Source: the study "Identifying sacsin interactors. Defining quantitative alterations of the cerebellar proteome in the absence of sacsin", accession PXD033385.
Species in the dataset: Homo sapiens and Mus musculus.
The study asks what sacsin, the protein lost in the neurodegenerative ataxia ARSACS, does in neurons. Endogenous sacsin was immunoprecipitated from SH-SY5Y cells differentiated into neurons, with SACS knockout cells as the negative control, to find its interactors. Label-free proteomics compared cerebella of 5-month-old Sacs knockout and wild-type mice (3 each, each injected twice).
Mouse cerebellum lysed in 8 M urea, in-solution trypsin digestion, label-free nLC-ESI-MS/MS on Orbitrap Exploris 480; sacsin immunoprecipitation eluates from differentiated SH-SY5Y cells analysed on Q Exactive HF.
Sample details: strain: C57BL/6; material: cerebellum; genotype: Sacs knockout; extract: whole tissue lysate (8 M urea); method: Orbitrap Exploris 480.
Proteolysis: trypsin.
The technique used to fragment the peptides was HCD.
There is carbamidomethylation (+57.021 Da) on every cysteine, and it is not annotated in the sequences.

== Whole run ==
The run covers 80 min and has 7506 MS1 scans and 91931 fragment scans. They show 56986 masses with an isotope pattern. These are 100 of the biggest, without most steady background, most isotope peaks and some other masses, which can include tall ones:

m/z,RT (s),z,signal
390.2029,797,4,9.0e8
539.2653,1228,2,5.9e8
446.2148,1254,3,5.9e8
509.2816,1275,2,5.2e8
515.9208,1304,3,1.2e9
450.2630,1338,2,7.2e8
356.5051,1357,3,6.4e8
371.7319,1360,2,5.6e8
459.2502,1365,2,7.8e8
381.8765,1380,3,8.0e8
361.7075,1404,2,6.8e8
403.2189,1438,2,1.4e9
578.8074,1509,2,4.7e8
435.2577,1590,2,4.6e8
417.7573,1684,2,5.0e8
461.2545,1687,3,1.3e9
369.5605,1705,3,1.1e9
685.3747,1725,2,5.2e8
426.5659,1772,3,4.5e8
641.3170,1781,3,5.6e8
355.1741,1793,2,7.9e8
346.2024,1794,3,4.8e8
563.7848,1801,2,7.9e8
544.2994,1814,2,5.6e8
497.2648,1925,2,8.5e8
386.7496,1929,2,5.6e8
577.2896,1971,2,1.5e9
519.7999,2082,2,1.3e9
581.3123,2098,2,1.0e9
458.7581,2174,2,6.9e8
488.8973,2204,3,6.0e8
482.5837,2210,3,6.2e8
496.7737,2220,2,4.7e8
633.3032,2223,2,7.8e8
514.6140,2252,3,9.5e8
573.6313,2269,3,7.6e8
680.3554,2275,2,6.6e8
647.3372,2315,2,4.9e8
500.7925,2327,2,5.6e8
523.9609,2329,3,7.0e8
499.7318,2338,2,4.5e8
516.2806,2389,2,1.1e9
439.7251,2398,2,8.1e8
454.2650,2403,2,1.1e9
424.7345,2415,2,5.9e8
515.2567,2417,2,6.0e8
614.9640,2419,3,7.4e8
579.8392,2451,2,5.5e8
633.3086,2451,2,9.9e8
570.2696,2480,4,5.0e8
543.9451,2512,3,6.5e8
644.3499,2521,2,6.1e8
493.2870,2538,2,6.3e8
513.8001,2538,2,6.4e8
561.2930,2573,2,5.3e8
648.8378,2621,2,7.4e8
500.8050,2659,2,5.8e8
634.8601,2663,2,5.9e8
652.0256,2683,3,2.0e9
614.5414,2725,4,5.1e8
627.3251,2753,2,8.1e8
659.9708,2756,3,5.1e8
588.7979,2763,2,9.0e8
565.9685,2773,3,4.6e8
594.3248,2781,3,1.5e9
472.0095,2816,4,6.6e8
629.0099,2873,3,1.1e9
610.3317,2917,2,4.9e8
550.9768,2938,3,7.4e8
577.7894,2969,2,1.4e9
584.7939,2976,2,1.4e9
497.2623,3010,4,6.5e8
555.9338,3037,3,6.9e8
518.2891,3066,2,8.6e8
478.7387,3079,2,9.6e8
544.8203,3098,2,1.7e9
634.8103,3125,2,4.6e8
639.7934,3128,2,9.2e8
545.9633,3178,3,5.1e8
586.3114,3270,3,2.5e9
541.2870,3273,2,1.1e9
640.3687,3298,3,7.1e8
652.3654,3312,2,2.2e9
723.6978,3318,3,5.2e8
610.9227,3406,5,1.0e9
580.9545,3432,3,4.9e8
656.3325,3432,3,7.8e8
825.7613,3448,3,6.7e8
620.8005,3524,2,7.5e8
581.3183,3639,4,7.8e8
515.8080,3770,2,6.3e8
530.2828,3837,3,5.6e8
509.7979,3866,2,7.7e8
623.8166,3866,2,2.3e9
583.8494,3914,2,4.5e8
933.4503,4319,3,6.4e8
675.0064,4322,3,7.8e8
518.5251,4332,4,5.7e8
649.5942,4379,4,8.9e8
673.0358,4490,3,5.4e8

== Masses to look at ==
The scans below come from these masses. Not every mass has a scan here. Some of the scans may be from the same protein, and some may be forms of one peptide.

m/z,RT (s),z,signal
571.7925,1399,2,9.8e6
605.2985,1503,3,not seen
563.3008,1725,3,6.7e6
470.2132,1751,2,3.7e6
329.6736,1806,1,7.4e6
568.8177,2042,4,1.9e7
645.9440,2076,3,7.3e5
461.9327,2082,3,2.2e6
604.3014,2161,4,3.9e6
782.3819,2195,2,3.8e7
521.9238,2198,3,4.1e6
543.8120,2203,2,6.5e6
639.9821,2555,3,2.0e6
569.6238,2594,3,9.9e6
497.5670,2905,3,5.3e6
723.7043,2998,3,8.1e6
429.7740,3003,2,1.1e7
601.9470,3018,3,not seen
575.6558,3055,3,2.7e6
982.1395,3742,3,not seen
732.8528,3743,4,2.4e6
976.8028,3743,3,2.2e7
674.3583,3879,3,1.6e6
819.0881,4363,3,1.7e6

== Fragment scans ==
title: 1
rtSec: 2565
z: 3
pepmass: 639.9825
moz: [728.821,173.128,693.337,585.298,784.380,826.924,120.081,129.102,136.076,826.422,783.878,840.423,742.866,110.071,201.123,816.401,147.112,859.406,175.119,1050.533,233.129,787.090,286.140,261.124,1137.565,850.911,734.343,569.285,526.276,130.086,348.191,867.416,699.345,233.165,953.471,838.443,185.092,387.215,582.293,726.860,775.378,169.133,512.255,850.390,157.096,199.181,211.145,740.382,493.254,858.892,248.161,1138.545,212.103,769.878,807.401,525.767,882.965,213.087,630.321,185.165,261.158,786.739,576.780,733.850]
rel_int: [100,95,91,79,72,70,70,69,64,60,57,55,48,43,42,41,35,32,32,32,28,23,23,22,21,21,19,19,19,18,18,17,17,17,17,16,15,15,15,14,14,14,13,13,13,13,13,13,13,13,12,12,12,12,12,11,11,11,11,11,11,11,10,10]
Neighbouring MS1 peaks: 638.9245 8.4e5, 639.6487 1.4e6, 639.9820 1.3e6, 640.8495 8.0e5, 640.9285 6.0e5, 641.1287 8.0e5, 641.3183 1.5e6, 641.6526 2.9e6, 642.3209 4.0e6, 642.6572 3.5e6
Ion assignments:
| m/z | ion |
|---|---|
| 175.12 | y1 |
| 387.22 | y6^2 |
| 493.25 | y8^2 |
| 585.30 | y10^2 |
| 693.34 | y12^2 |
| 742.87 | y13^2 |
| 816.40 | y14^2 |
| 286.14 | b3 |
| 807.40 | b15^2 |
| 576.78 | y10-NH3^2 |
| 734.34 | y13-NH3^2 |
| 120.08 | Imm-F |
Proposed peptide: GDIFVSEPSPDLEARER as its M+1 isotope - 0.99

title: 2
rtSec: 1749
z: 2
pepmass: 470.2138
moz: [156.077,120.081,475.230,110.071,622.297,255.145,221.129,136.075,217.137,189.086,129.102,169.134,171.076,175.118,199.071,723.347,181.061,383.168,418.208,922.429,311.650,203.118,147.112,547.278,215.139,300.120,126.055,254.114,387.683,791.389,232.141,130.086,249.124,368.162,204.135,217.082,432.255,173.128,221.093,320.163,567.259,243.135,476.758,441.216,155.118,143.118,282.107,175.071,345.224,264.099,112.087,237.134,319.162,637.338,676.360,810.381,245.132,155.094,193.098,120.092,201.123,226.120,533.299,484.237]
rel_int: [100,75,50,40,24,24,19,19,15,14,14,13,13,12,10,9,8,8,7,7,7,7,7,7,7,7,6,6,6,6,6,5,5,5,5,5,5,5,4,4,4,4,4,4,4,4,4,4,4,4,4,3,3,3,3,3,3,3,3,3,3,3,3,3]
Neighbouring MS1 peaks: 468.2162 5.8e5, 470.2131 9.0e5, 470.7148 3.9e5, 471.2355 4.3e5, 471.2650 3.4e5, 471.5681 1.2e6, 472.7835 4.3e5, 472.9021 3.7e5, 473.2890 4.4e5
Ion assignments:
| m/z | ion |
|---|---|
| 156.08 | y1 |
| 255.15 | y2 |
| 418.21 | y3 |
| 475.23 | y4 |
| 622.30 | y5 |
| 311.65 | y5^2 |
| 723.35 | y6 |
| 810.38 | y7 |
| 217.08 | b2 |
| 237.13 | y2-H2O |
| 199.07 | b2-H2O |
| 300.12 | b3-H2O |
| 189.09 | a2 |
| 193.10 | GY-CO internal |
| 221.09 | GY internal |
| 221.13 | TF-CO internal |
| 249.12 | TF internal |
| 320.16 | GYV internal |
| 368.16 | FGY internal |
| 110.07 | Imm-H |
| 120.08 | Imm-F |
| 136.08 | Imm-Y |
Proposed peptide: ESTFGYVH - 0.99

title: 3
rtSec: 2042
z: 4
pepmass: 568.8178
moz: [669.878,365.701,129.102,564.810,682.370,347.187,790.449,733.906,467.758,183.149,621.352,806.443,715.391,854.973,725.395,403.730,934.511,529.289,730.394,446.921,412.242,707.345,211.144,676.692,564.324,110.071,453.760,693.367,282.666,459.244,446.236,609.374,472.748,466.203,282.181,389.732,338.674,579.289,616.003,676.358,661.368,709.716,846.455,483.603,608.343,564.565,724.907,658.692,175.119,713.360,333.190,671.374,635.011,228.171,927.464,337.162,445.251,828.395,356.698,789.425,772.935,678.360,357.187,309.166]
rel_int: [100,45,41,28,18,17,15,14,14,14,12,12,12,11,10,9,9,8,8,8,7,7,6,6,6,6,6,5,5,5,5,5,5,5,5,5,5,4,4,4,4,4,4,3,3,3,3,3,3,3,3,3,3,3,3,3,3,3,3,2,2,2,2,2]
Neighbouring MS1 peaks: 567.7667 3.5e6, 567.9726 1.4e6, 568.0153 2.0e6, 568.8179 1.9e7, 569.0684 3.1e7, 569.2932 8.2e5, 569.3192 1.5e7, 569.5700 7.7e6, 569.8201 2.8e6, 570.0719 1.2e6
Ion assignments:
| m/z | ion |
|---|---|
| 175.12 | y1 |
| 446.24 | y4 |
| 730.39 | y6 |
| 365.70 | y6^2 |
| 472.75 | y8^2 |
| 529.29 | y9^2 |
| 564.81 | y10^2 |
| 621.35 | y11^2 |
| 669.88 | y12^2 |
| 446.92 | y12^3 |
| 733.91 | y13^2 |
| 790.45 | y14^2 |
| 854.97 | y15^2 |
| 616.00 | y16^3 |
| 635.01 | y17^3 |
| 658.69 | y18^3 |
| 682.37 | y19^3 |
| 715.39 | y20^3 |
| 228.17 | b2 |
| 564.32 | b6 |
| 282.67 | b6^2 |
| 693.37 | b7 |
| 347.19 | b7^2 |
| 403.73 | b8^2 |
| 934.51 | b9 |
| 467.76 | b9^2 |
| 608.34 | b12^2 |
| 356.70 | y6-H2O^2 |
| 357.19 | y6-NH3^2 |
| 828.40 | y7-NH3 |
| 927.46 | y8-NH3 |
| 661.37 | y12-NH3^2 |
| 724.91 | y13-H2O^2 |
| 725.40 | y13-NH3^2 |
| 846.46 | y15-NH3^2 |
| 211.14 | b2-NH3 |
| 282.18 | b3-NH3 |
| 338.67 | b7-NH3^2 |
| 789.43 | b8-NH3 |
| 459.24 | b9-NH3^2 |
| 564.57 | parent-NH3^4 |
| 337.16 | AAGH internal |
| 110.07 | Imm-H |
Proposed peptide: KVAAGHELQPLAIVDQRPSSR - 0.99

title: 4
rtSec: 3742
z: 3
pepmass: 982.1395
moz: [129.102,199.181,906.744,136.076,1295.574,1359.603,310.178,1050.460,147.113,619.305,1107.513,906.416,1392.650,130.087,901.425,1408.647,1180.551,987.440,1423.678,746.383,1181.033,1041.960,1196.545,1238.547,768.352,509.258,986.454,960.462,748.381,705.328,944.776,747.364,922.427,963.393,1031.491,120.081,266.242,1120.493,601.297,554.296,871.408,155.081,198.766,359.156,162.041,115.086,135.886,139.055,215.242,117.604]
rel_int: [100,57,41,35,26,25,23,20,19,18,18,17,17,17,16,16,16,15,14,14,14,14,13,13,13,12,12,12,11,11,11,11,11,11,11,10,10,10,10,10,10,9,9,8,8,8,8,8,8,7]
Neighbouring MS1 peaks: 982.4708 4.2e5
Ion assignments:
| m/z | ion |
|---|---|
| 147.11 | y1 |
| 310.18 | y2 |
| 554.30 | y4 |
| 509.26 | y7^2 |
| 1295.57 | y9 |
| 1408.65 | y10 |
| 922.43 | y14^2 |
| 986.45 | y15^2 |
| 1050.46 | y16^2 |
| 1180.55 | y18^2 |
| 1359.60 | y21^2 |
| 129.10 | y1-H2O |
| 130.09 | y1-NH3 |
| 1041.96 | y16-NH3^2 |
| 1107.51 | b18-NH3^2 |
| 199.18 | a2 |
| 359.16 | KDD internal |
| 120.08 | Imm-F |
| 136.08 | Imm-Y |
Proposed peptide: LIKDDFLQQNGYTP[+15.9949]YDRFCPFYK - 0.40; alternatively LIKDDFLQQNGYTPYDRFCP[+15.9949]FYK - 0.05; alternatively anything else - 0.55
These differ only in where the modification sits.

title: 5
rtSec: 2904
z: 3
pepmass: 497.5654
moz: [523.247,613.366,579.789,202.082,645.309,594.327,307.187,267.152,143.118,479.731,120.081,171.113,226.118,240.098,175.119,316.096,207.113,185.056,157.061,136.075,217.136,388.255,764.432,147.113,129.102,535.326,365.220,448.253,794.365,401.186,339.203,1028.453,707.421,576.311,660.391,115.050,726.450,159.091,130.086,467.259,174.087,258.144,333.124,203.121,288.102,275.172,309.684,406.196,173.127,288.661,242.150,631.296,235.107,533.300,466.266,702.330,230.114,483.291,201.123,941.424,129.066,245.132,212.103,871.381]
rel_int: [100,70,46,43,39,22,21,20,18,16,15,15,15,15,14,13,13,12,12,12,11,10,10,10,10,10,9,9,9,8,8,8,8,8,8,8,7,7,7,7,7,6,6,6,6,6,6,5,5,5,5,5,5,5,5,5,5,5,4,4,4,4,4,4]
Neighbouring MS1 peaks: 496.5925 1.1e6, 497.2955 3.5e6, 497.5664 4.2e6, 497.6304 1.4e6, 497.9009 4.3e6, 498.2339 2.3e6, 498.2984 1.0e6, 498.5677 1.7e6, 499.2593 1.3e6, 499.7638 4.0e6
Ion assignments:
| m/z | ion |
|---|---|
| 175.12 | y1 |
| 533.30 | y4 |
| 267.15 | y4^2 |
| 406.20 | y6^2 |
| 479.73 | y7^2 |
| 523.25 | y8^2 |
| 579.79 | y9^2 |
| 645.31 | y10^2 |
| 702.33 | y11^2 |
| 202.08 | b2 |
| 333.12 | b3 |
| 631.30 | y5-NH3 |
| 794.37 | y6-NH3 |
| 941.42 | y7-NH3 |
| 1028.45 | y8-NH3 |
| 185.06 | b2-NH3 |
| 316.10 | b3-NH3 |
| 174.09 | a2 |
| 173.13 | IS-CO internal |
| 201.12 | IS internal |
| 207.11 | SF-CO internal |
| 217.14 | MI-CO internal |
| 235.11 | SF internal |
| 245.13 | MI internal |
| 120.08 | Imm-F |
| 136.08 | Imm-Y |
Proposed peptide: SNMISFYDMARR - 0.99

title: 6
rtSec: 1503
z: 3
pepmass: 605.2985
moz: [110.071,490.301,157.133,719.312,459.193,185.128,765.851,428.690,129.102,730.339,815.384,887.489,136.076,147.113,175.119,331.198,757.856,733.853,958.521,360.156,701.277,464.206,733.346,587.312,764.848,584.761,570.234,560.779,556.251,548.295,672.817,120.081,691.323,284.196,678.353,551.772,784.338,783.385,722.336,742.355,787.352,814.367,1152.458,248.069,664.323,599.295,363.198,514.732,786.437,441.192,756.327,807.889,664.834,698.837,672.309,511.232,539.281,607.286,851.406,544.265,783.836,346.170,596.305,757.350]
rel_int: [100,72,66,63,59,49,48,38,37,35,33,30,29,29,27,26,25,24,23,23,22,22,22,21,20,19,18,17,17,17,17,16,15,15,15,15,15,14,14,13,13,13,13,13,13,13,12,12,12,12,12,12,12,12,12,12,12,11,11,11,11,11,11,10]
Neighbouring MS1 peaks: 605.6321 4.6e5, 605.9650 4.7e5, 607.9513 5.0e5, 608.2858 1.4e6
Ion assignments:
| m/z | ion |
|---|---|
| 147.11 | y1 |
| 331.20 | y3 |
| 786.44 | y8 |
| 887.49 | y9 |
| 958.52 | y10 |
| 548.30 | y11^2 |
| 678.35 | y13^2 |
| 459.19 | b4 |
| 556.25 | b5 |
| 719.31 | b6 |
| 360.16 | b6^2 |
| 428.69 | b7^2 |
| 464.21 | b8^2 |
| 514.73 | b9^2 |
| 698.84 | b13^2 |
| 742.36 | b14^2 |
| 129.10 | y1-H2O |
| 584.76 | b11-H2O^2 |
| 733.35 | b14-H2O^2 |
| 599.30 | parent-H2O^3 |
| 110.07 | Imm-H |
| 136.08 | Imm-Y |
| 733.85 | b14-H2O^2 iso1 |
Proposed peptide: [+43.0058]-GRSDPYHATTGPLSPSK - 0.65; alternatively anything else - 0.35

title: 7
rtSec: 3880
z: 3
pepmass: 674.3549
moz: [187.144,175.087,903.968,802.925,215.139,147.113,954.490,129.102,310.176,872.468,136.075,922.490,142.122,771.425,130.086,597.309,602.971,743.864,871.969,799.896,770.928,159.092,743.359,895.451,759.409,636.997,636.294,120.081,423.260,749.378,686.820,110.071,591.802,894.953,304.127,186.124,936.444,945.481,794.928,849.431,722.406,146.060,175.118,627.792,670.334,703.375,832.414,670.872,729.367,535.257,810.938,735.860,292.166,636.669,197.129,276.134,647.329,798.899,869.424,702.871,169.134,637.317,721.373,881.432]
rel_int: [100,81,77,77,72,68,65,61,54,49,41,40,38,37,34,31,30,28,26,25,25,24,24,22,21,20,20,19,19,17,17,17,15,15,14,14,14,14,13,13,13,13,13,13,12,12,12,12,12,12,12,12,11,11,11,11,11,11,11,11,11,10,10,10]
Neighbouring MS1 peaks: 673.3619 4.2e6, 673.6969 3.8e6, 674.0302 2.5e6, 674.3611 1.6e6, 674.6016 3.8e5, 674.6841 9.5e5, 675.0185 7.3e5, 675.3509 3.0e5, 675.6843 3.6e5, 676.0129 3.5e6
Ion assignments:
| m/z | ion |
|---|---|
| 147.11 | y1 |
| 310.18 | y2 |
| 423.26 | y3 |
| 722.41 | y6 |
| 702.87 | y11^2 |
| 759.41 | y12^2 |
| 802.93 | y13^2 |
| 903.97 | y14^2 |
| 954.49 | y15^2 |
| 215.14 | b2 |
| 743.36 | b12^2 |
| 799.90 | b13^2 |
| 129.10 | y1-H2O |
| 130.09 | y1-NH3 |
| 292.17 | y2-H2O |
| 637.32 | y10-H2O^2 |
| 670.87 | y11-CH4SO^2 |
| 770.93 | y13-CH4SO^2 |
| 871.97 | y14-CH4SO^2 |
| 894.95 | y14-H2O^2 |
| 895.45 | y14-NH3^2 |
| 922.49 | y15-CH4SO^2 |
| 945.48 | y15-H2O^2 |
| 197.13 | b2-H2O |
| 670.33 | b11-NH3^2 |
| 187.14 | a2 |
| 276.13 | TW[+15.9949]-CO internal |
| 304.13 | TW[+15.9949] internal |
| 110.07 | Imm-H |
| 136.08 | Imm-Y |
| 159.09 | Imm-W |
| 703.38 | y11^2 iso1 |
| 743.86 | b12^2 iso1 |
| 771.43 | y13-CH4SO^2 iso1 |
| 872.47 | y14-CH4SO^2 iso1 |
Proposed peptide: ITW[+15.9949]SIIREHM[+15.9949]GEILYK - 0.65; alternatively ITW[+15.9949]SIIREH[+15.9949]MGEILYK - 0.05; alternatively anything else - 0.30
These differ only in where the modification sits.

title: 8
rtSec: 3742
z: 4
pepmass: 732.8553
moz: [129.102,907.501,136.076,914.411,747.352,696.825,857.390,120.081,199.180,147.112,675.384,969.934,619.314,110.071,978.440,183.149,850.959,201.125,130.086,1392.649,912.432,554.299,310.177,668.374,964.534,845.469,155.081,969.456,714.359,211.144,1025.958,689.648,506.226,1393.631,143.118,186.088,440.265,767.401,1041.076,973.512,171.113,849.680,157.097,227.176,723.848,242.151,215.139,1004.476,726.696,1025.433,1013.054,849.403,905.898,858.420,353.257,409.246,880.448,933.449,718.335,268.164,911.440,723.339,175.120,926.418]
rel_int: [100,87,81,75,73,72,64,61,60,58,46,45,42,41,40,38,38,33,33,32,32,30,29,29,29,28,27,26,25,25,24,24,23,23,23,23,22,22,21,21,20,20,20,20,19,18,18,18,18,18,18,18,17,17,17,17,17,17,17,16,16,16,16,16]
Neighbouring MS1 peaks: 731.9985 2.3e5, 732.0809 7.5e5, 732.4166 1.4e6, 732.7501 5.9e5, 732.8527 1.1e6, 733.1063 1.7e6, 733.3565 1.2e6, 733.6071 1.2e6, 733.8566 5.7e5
Ion assignments:
| m/z | ion |
|---|---|
| 147.11 | y1 |
| 310.18 | y2 |
| 554.30 | y4 |
| 1392.65 | y10 |
| 696.83 | y10^2 |
| 747.35 | y11^2 |
| 857.39 | y13^2 |
| 914.41 | y14^2 |
| 978.44 | y15^2 |
| 227.18 | b2 |
| 845.47 | b7 |
| 129.10 | y1-H2O |
| 130.09 | y1-NH3 |
| 905.90 | y14-NH3^2 |
| 969.93 | y15-NH3^2 |
| 199.18 | a2 |
| 506.23 | KDDF internal |
| 120.08 | Imm-F |
| 136.08 | Imm-Y |
Proposed peptide: LIKDDFLQQNGYTPYDRFCPFYK - 0.90

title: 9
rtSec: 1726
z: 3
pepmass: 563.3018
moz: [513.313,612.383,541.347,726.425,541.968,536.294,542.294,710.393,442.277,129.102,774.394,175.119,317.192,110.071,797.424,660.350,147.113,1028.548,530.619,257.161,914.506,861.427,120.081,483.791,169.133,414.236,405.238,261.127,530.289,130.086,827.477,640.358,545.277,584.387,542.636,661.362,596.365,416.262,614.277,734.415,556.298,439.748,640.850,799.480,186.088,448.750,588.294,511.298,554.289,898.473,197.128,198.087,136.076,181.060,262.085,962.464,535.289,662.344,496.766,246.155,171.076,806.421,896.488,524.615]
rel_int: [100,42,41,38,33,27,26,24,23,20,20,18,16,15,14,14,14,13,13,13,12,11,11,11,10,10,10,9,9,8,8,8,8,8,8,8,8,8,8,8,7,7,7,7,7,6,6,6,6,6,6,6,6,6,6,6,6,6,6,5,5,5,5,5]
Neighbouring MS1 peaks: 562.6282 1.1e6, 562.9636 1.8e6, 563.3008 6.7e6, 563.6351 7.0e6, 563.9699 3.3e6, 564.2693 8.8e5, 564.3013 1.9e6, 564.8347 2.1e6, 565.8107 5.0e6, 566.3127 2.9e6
Ion assignments:
| m/z | ion |
|---|---|
| 175.12 | y1 |
| 246.16 | y2 |
| 317.19 | y3 |
| 416.26 | y4 |
| 513.31 | y5 |
| 257.16 | y5^2 |
| 660.35 | y6 |
| 774.39 | y7 |
| 861.43 | y8 |
| 962.46 | y9 |
| 442.28 | b4 |
| 541.35 | b5 |
| 612.38 | b6 |
| 726.43 | b7 |
| 827.48 | b8 |
| 414.24 | b8^2 |
| 914.51 | b9 |
| 1028.55 | b10 |
| 588.29 | b11^2 |
| 710.39 | y7-CH4SO |
| 797.42 | y8-CH4SO |
| 898.47 | y9-CH4SO |
| 405.24 | b8-H2O^2 |
| 896.49 | b9-H2O |
| 448.75 | b9-H2O^2 |
| 584.39 | a6 |
| 799.48 | a8 |
| 541.97 | parent-CH4SO^3 |
| 169.13 | PV-CO internal |
| 186.09 | AN internal |
| 197.13 | PV internal |
| 262.09 | NM[+15.9949] internal |
Proposed peptide: RTALVANTSNM[+15.9949]PVAAR - 0.99

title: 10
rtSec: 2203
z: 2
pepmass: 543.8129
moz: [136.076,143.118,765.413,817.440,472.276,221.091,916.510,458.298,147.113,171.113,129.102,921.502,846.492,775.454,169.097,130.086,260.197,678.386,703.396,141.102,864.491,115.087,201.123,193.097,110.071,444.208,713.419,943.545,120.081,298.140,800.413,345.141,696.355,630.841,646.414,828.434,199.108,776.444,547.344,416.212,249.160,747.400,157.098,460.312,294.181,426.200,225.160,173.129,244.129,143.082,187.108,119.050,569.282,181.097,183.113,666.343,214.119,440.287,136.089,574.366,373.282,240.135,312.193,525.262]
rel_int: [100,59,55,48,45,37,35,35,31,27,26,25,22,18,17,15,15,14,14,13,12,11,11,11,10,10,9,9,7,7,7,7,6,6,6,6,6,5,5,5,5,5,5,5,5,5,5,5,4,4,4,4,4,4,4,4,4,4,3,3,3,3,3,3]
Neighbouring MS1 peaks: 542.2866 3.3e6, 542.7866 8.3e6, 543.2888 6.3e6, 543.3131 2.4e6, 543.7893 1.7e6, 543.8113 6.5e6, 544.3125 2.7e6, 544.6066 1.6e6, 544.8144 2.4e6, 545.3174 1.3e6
Ion assignments:
| m/z | ion |
|---|---|
| 147.11 | y1 |
| 260.20 | y2 |
| 373.28 | y3 |
| 460.31 | y4 |
| 703.40 | y6 |
| 817.44 | y7 |
| 916.51 | y8 |
| 171.11 | b2 |
| 129.10 | y1-H2O |
| 130.09 | y1-NH3 |
| 800.41 | y7-NH3 |
| 143.12 | a2 |
| 444.21 | ENSL internal |
Proposed peptide: GIVNENSLIK - 0.99

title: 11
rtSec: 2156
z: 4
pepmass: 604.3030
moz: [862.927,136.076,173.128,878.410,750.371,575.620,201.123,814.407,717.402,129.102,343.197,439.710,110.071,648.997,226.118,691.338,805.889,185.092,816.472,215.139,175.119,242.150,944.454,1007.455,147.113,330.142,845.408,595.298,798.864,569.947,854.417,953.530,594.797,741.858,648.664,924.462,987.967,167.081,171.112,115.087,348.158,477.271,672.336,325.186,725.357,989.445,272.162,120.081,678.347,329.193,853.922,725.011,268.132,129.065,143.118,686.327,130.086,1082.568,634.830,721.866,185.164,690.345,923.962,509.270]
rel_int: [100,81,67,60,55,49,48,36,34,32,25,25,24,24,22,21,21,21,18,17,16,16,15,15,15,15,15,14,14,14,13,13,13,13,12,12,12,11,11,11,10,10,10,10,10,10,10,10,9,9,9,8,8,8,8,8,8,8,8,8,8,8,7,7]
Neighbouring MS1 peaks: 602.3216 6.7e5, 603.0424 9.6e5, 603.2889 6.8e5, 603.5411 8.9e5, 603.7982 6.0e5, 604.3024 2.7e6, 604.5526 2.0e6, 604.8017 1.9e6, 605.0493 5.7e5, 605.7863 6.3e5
Ion assignments:
| m/z | ion |
|---|---|
| 147.11 | y1 |
| 717.40 | y6 |
| 816.47 | y7 |
| 953.53 | y8 |
| 477.27 | y8^2 |
| 1082.57 | y9 |
| 634.83 | y10^2 |
| 678.35 | y11^2 |
| 721.87 | y12^2 |
| 750.37 | y13^2 |
| 814.41 | y14^2 |
| 862.93 | y15^2 |
| 575.62 | y15^3 |
| 944.45 | y16^2 |
| 987.97 | y17^2 |
| 691.34 | y18^3 |
| 725.01 | y19^3 |
| 129.07 | b2 |
| 242.15 | b3 |
| 343.20 | b4 |
| 690.35 | b7 |
| 129.10 | y1-H2O |
| 130.09 | y1-NH3 |
| 741.86 | y13-NH3^2 |
| 805.89 | y14-NH3^2 |
| 853.92 | y15-H2O^2 |
| 854.42 | y15-NH3^2 |
| 325.19 | b4-H2O |
| 509.27 | b6-H2O |
| 672.34 | b7-H2O |
| 143.12 | GI-CO internal |
| 167.08 | PS-H2O internal |
| 171.11 | GI internal |
| 185.09 | PS internal |
| 215.14 | IT internal |
| 226.12 | PQ internal |
| 272.16 | GIT internal |
| 110.07 | Imm-H |
| 136.08 | Imm-Y |
Proposed peptide: AGITPSYPQGSSWEHVSNNVRK - 0.99

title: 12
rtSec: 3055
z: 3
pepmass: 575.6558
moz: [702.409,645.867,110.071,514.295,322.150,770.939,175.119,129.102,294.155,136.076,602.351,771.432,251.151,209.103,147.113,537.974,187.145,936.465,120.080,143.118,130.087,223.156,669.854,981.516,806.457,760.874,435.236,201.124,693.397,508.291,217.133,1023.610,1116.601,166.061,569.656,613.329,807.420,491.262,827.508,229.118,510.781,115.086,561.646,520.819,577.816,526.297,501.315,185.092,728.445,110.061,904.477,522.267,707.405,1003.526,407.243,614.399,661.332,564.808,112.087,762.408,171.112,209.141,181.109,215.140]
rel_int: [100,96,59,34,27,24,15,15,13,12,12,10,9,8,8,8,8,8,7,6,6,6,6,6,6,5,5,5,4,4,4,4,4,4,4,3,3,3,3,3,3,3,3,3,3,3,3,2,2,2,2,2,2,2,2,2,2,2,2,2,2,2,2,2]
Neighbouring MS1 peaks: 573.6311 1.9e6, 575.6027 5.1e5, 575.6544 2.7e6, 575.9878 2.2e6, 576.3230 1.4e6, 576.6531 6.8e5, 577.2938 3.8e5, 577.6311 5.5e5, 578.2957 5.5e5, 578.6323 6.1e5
Ion assignments:
| m/z | ion |
|---|---|
| 175.12 | y1 |
| 501.32 | y4 |
| 614.40 | y5 |
| 728.45 | y6 |
| 827.51 | y7 |
| 520.82 | y9^2 |
| 602.35 | y10^2 |
| 645.87 | y11^2 |
| 702.41 | y12^2 |
| 770.94 | y13^2 |
| 514.30 | y13^3 |
| 806.46 | y14^2 |
| 537.97 | y14^3 |
| 185.09 | b2 |
| 322.15 | b3 |
| 435.24 | b4 |
| 522.27 | b5 |
| 669.85 | b12^2 |
| 1023.61 | y9-NH3 |
| 693.40 | y12-H2O^2 |
| 661.33 | b12-NH3^2 |
| 294.16 | a3 |
| 407.24 | a4 |
| 569.66 | parent-H2O^3 |
| 181.11 | AH-CO internal |
| 201.12 | LS internal |
| 209.10 | AH internal |
| 223.16 | HL-CO internal |
| 251.15 | HL internal |
| 110.07 | Imm-H |
| 112.09 | Imm-R-NH3 |
| 136.08 | Imm-Y |
Proposed peptide: [+42.0106]-AAHLSYGRVNLNVLR - 0.99

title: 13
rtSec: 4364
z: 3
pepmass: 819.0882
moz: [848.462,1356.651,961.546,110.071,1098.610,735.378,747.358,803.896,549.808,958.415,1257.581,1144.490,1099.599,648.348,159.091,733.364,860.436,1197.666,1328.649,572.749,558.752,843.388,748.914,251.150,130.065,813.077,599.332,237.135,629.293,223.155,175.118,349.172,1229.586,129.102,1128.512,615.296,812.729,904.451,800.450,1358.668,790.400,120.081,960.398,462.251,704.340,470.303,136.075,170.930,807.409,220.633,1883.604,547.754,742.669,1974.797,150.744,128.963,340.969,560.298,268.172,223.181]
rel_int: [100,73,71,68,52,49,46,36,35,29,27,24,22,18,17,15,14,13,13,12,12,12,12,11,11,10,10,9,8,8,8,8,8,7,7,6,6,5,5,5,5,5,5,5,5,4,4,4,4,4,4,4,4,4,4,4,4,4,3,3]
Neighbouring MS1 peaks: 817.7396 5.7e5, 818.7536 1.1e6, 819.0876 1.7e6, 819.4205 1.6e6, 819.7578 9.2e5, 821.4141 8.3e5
Ion assignments:
| m/z | ion |
|---|---|
| 175.12 | y1 |
| 648.35 | y5 |
| 735.38 | y6 |
| 848.46 | y7 |
| 961.55 | y8 |
| 1098.61 | y9 |
| 549.81 | y9^2 |
| 1197.67 | y10 |
| 599.33 | y10^2 |
| 748.91 | y12^2 |
| 843.39 | b6 |
| 958.42 | b7 |
| 1144.49 | b8 |
| 572.75 | b8^2 |
| 1257.58 | b9 |
| 629.29 | b9^2 |
| 1356.65 | b10 |
| 747.36 | b11^2 |
| 803.90 | b12^2 |
| 860.44 | b13^2 |
| 1229.59 | a9 |
| 1328.65 | a10 |
| 813.08 | parent-NH3^3 |
| 223.16 | HL-CO internal |
| 237.14 | VH internal |
| 251.15 | HL internal |
| 110.07 | Imm-H |
| 136.08 | Imm-Y |
| 159.09 | Imm-W |
Proposed peptide: WRQWADDWLVHLISPNVYR as its M+1 isotope - 0.99

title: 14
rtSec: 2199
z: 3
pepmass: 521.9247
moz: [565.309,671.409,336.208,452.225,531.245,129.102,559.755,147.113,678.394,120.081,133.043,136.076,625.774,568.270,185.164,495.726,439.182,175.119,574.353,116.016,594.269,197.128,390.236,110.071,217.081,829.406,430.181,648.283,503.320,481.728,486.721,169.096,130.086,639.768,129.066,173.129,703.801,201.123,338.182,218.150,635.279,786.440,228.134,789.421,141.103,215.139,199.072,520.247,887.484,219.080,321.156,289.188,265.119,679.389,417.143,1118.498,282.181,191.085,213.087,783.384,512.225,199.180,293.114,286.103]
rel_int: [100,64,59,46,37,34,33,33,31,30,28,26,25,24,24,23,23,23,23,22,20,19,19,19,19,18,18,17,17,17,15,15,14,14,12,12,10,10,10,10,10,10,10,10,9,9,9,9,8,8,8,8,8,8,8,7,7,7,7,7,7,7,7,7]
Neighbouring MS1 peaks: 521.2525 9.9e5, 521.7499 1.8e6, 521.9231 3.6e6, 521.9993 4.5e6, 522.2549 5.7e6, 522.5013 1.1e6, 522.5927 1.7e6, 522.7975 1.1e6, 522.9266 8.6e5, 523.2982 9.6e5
Ion assignments:
| m/z | ion |
|---|---|
| 147.11 | y1 |
| 218.15 | y2 |
| 289.19 | y3 |
| 390.24 | y4 |
| 503.32 | y5 |
| 574.35 | y6 |
| 671.41 | y7 |
| 336.21 | y7^2 |
| 786.44 | y8 |
| 887.48 | y9 |
| 565.31 | y11^2 |
| 219.08 | b2 |
| 129.10 | y1-H2O |
| 130.09 | y1-NH3 |
| 201.12 | y2-NH3 |
| 417.14 | b4-H2O |
| 191.09 | a2 |
| 282.18 | PAI internal |
Proposed peptide: MSESLETDPAITAAK - 0.99

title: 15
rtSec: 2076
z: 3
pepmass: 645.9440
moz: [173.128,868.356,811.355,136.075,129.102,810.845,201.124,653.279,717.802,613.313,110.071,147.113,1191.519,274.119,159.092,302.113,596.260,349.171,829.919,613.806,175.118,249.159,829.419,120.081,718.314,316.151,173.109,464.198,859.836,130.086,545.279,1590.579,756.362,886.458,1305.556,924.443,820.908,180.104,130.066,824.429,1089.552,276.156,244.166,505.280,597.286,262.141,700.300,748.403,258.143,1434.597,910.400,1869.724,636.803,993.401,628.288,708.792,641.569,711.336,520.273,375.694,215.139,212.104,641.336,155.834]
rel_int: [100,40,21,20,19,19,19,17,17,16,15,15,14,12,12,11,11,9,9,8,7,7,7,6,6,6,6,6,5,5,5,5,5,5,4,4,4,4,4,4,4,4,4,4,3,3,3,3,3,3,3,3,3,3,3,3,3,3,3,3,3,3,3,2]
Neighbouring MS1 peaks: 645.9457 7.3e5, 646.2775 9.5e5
Ion assignments:
| m/z | ion |
|---|---|
| 147.11 | y1 |
| 262.14 | y2 |
| 349.17 | y3 |
| 464.20 | y4 |
| 1191.52 | y10 |
| 596.26 | y10^2 |
| 1305.56 | y11 |
| 653.28 | y11^2 |
| 1434.60 | y12 |
| 717.80 | y12^2 |
| 810.85 | y13^2 |
| 868.36 | y14^2 |
| 201.12 | b2 |
| 316.15 | b3 |
| 129.10 | y1-H2O |
| 130.09 | y1-NH3 |
| 708.79 | y12-H2O^2 |
| 859.84 | y14-NH3^2 |
| 173.13 | a2 |
| 212.10 | NP internal |
| 274.12 | DW-CO internal |
| 302.11 | DW internal |
| 159.09 | Imm-W |
Proposed peptide: SLDWENPTEREDDSDK - 0.99

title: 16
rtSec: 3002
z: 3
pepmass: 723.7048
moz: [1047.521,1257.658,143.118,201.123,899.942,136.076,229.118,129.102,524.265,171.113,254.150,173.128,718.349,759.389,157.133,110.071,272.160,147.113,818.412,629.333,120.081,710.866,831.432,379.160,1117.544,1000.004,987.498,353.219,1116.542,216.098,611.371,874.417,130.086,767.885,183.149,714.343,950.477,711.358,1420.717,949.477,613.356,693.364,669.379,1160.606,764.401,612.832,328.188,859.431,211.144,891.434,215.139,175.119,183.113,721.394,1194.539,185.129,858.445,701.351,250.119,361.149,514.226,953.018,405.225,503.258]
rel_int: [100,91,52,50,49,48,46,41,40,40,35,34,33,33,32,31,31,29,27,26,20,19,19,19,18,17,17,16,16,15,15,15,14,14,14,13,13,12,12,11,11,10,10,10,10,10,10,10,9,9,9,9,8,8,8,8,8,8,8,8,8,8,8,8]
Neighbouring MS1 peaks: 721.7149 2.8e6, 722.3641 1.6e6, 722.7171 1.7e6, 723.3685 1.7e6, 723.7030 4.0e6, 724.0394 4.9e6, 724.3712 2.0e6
Ion assignments:
| m/z | ion |
|---|---|
| 147.11 | y1 |
| 693.36 | y5 |
| 764.40 | y6 |
| 950.48 | y8 |
| 1047.52 | y9 |
| 524.27 | y9^2 |
| 1160.61 | y10 |
| 1257.66 | y11 |
| 629.33 | y11^2 |
| 1420.72 | y12 |
| 710.87 | y12^2 |
| 767.89 | y13^2 |
| 818.41 | y14^2 |
| 899.94 | y15^2 |
| 949.48 | y16^2 |
| 1000.00 | y17^2 |
| 171.11 | b2 |
| 272.16 | b3 |
| 129.10 | y1-H2O |
| 130.09 | y1-NH3 |
| 891.43 | y15-NH3^2 |
| 254.15 | b3-H2O |
| 353.22 | b4-H2O |
| 143.12 | a2 |
| 173.13 | VT-CO internal |
| 183.11 | VT-H2O internal |
| 183.15 | PL-CO internal |
| 201.12 | VT internal |
| 211.14 | PL internal |
| 216.10 | TN internal |
| 361.15 | YTN-H2O internal |
| 379.16 | YTN internal |
| 120.08 | Imm-F |
| 136.08 | Imm-Y |
Proposed peptide: AVTVYTNYPLPGEAFNREK - 0.99

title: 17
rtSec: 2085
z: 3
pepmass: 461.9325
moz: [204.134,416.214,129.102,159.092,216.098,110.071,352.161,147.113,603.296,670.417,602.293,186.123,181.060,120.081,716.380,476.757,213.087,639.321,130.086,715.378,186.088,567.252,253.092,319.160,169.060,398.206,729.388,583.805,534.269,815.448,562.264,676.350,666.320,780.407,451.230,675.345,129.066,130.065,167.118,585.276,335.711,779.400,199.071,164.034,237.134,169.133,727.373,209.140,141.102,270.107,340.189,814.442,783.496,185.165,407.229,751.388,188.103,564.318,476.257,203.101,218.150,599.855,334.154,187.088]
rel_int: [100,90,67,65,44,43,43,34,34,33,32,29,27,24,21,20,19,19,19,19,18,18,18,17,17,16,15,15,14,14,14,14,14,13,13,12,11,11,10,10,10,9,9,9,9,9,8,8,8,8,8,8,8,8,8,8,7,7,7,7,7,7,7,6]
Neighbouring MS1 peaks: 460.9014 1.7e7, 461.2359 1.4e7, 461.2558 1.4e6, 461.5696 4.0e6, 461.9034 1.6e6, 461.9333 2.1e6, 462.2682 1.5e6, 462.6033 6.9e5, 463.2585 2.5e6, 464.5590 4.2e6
Ion assignments:
| m/z | ion |
|---|---|
| 147.11 | y1 |
| 218.15 | y2 |
| 670.42 | y6 |
| 335.71 | y6^2 |
| 783.50 | y7 |
| 599.86 | y11^2 |
| 186.09 | b2 |
| 129.10 | y1-H2O |
| 130.09 | y1-NH3 |
| 169.06 | b2-NH3 |
| 270.11 | b3-NH3 |
Proposed peptide: GQTEGKIPELLAK - 0.90

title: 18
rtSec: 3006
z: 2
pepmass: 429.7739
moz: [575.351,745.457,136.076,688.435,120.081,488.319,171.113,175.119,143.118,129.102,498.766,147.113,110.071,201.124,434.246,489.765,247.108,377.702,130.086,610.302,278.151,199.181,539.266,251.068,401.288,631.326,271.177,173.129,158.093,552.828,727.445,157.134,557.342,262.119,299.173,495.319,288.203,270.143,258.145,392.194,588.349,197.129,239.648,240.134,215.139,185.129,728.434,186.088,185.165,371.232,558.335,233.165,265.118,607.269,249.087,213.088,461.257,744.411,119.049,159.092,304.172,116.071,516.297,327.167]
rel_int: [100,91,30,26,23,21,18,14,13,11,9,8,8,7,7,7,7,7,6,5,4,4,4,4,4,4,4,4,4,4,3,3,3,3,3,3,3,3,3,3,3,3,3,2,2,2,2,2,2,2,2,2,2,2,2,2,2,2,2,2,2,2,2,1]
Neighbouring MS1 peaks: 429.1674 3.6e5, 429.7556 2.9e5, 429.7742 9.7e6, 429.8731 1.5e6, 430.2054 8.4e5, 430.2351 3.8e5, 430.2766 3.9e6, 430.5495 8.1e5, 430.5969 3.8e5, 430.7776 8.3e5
Ion assignments:
| m/z | ion |
|---|---|
| 175.12 | y1 |
| 288.20 | y2 |
| 401.29 | y3 |
| 488.32 | y4 |
| 575.35 | y5 |
| 688.44 | y6 |
| 745.46 | y7 |
| 171.11 | b2 |
| 371.23 | b4 |
| 158.09 | y1-NH3 |
| 271.18 | y2-NH3 |
| 557.34 | y5-H2O |
| 727.45 | y7-H2O |
| 728.43 | y7-NH3 |
| 143.12 | a2 |
| 173.13 | IS-CO internal |
| 201.12 | IS internal |
| 240.13 | GIS-H2O internal |
| 258.15 | GIS internal |
Proposed peptide: LGISSLIR - 0.98

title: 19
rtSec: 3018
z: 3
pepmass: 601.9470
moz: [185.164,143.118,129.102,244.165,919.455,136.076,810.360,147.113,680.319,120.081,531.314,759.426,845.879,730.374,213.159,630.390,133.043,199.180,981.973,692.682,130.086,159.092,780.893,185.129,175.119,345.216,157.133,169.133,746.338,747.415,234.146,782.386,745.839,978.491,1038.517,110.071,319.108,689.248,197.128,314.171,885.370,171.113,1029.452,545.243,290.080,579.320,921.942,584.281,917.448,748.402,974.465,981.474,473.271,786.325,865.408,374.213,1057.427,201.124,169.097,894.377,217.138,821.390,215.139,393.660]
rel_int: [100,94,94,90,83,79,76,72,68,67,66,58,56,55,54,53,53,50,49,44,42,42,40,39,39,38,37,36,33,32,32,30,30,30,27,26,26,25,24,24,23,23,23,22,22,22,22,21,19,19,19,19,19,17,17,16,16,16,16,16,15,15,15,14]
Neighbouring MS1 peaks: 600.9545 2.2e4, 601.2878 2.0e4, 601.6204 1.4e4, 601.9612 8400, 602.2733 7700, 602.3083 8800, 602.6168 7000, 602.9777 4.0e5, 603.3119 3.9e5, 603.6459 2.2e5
Ion assignments:
| m/z | ion |
|---|---|
| 175.12 | y1 |
| 579.32 | y5 |
| 747.42 | y7 |
| 374.21 | y7^2 |
| 680.32 | y13^2 |
| 745.84 | y14^2 |
| 810.36 | y15^2 |
| 845.88 | y16^2 |
| 185.13 | b2 |
| 314.17 | b3 |
| 1057.43 | b10 |
| 157.13 | a2 |
| 136.08 | Imm-Y |
| 746.34 | y14^2 iso1 |
Proposed peptide: LAEMPADSGYPAYLGAR + a sodium ion in place of a proton (+21.982 Da) (site open) - 0.90

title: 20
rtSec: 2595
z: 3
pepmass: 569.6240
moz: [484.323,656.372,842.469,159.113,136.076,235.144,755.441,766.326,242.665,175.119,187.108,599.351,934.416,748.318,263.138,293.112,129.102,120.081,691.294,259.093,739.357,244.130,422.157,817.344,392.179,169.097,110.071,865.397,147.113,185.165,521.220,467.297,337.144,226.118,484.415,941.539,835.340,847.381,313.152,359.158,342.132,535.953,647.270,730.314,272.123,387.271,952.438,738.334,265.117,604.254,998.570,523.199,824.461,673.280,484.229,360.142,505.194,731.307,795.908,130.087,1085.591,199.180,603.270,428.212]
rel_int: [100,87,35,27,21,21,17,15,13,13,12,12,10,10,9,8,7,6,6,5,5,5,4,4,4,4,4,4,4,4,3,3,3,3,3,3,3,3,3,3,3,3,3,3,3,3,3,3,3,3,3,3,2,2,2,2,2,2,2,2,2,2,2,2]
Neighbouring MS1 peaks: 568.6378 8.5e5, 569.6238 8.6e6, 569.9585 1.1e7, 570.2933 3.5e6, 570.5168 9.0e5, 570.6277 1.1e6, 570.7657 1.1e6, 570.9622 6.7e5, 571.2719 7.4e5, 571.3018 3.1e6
Ion assignments:
| m/z | ion |
|---|---|
| 175.12 | y1 |
| 387.27 | y3 |
| 484.32 | y4 |
| 242.67 | y4^2 |
| 599.35 | y5 |
| 656.37 | y6 |
| 755.44 | y7 |
| 842.47 | y8 |
| 941.54 | y9 |
| 998.57 | y10 |
| 1085.59 | y11 |
| 263.14 | b2 |
| 392.18 | b3 |
| 521.22 | b4 |
| 766.33 | b7 |
| 865.40 | b8 |
| 467.30 | y4-NH3 |
| 824.46 | y8-H2O |
| 604.25 | b5-H2O |
| 691.29 | b6-H2O |
| 748.32 | b7-H2O |
| 847.38 | b8-H2O |
| 934.42 | b9-H2O |
| 235.14 | a2 |
| 738.33 | a7 |
| 159.11 | VS-CO internal |
| 169.10 | VS-H2O internal |
| 187.11 | VS internal |
| 226.12 | SGV-H2O internal |
| 244.13 | SGV internal |
| 259.09 | EE internal |
| 265.12 | YE-CO internal |
| 272.12 | VGD internal |
| 293.11 | YE internal |
| 342.13 | EET-H2O internal |
| 359.16 | SVGD internal |
| 360.14 | EET internal |
| 422.16 | YEE internal |
| 523.20 | YEET internal |
| 136.08 | Imm-Y |
Proposed peptide: VYEETSGVSVGDPVLR - 0.99

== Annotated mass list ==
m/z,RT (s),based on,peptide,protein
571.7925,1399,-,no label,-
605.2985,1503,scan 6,[+43.0058]-GRSDPYHATTGPLSPSK (uncertain),"Gja1, if the peptide is right"
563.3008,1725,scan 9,RTALVANTSNM[+15.9949]PVAAR,Atp6v1a
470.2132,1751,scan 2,ESTFGYVH,Atp6v1a
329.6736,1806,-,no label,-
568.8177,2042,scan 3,KVAAGHELQPLAIVDQRPSSR,Gja1
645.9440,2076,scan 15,SLDWENPTEREDDSDK,Agl
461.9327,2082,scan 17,GQTEGKIPELLAK,Serpinb1b
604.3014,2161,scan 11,AGITPSYPQGSSWEHVSNNVRK,Tecpr1
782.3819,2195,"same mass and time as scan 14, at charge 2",MSESLETDPAITAAK,Rab3c
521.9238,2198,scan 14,MSESLETDPAITAAK,Rab3c
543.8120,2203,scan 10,GIVNENSLIK,Atp6v1a
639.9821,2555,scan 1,GDIFVSEPSPDLEARER as its M+1 isotope,Tecpr1
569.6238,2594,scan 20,VYEETSGVSVGDPVLR,Atp6v1a
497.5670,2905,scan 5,SNMISFYDMARR,Atp6v1a
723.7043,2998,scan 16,AVTVYTNYPLPGEAFNREK,Agl
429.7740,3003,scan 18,LGISSLIR,Agl
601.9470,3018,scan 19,"LAEMPADSGYPAYLGAR plus a sodium ion in place of a proton (+21.982 Da), site not determined",Atp6v1a
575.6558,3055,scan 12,[+42.0106]-AAHLSYGRVNLNVLR,Vps33a
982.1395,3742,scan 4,LIKDDFLQQNGYTP[+15.9949]YDRFCPFYK (only a guess),"Atp6v1a, if the peptide is right"
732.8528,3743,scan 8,LIKDDFLQQNGYTPYDRFCPFYK,Atp6v1a
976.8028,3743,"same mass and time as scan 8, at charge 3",LIKDDFLQQNGYTPYDRFCPFYK,Atp6v1a
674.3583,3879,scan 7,ITW[+15.9949]SIIREHM[+15.9949]GEILYK (uncertain),"Atp6v1a, if the peptide is right"
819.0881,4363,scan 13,WRQWADDWLVHLISPNVYR as its M+1 isotope,Ptges2

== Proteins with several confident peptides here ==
- Scans 1 and 11: 2 peptides of Tectonin beta-propeller repeat-containing protein 1 (Tecpr1, Q80VP0). These scans cover residues 743-759 and 1064-1085 of its 1166 residues.
- Scans 2, 5, 8, 9, 10, 19 and 20: 7 peptides of V-type proton ATPase catalytic subunit A (Atp6v1a, P50516). These scans cover residues 15-22, 66-81, 154-163, 308-323, 365-381, 514-536 and 542-553 of its 617 residues. Scans 4 and 7 may belong here too.
- Scans 15, 16 and 18: 3 peptides of Glycogen debranching enzyme (Agl, F8VPN4). These scans cover residues 43-61, 64-79 and 571-578 of its 1532 residues.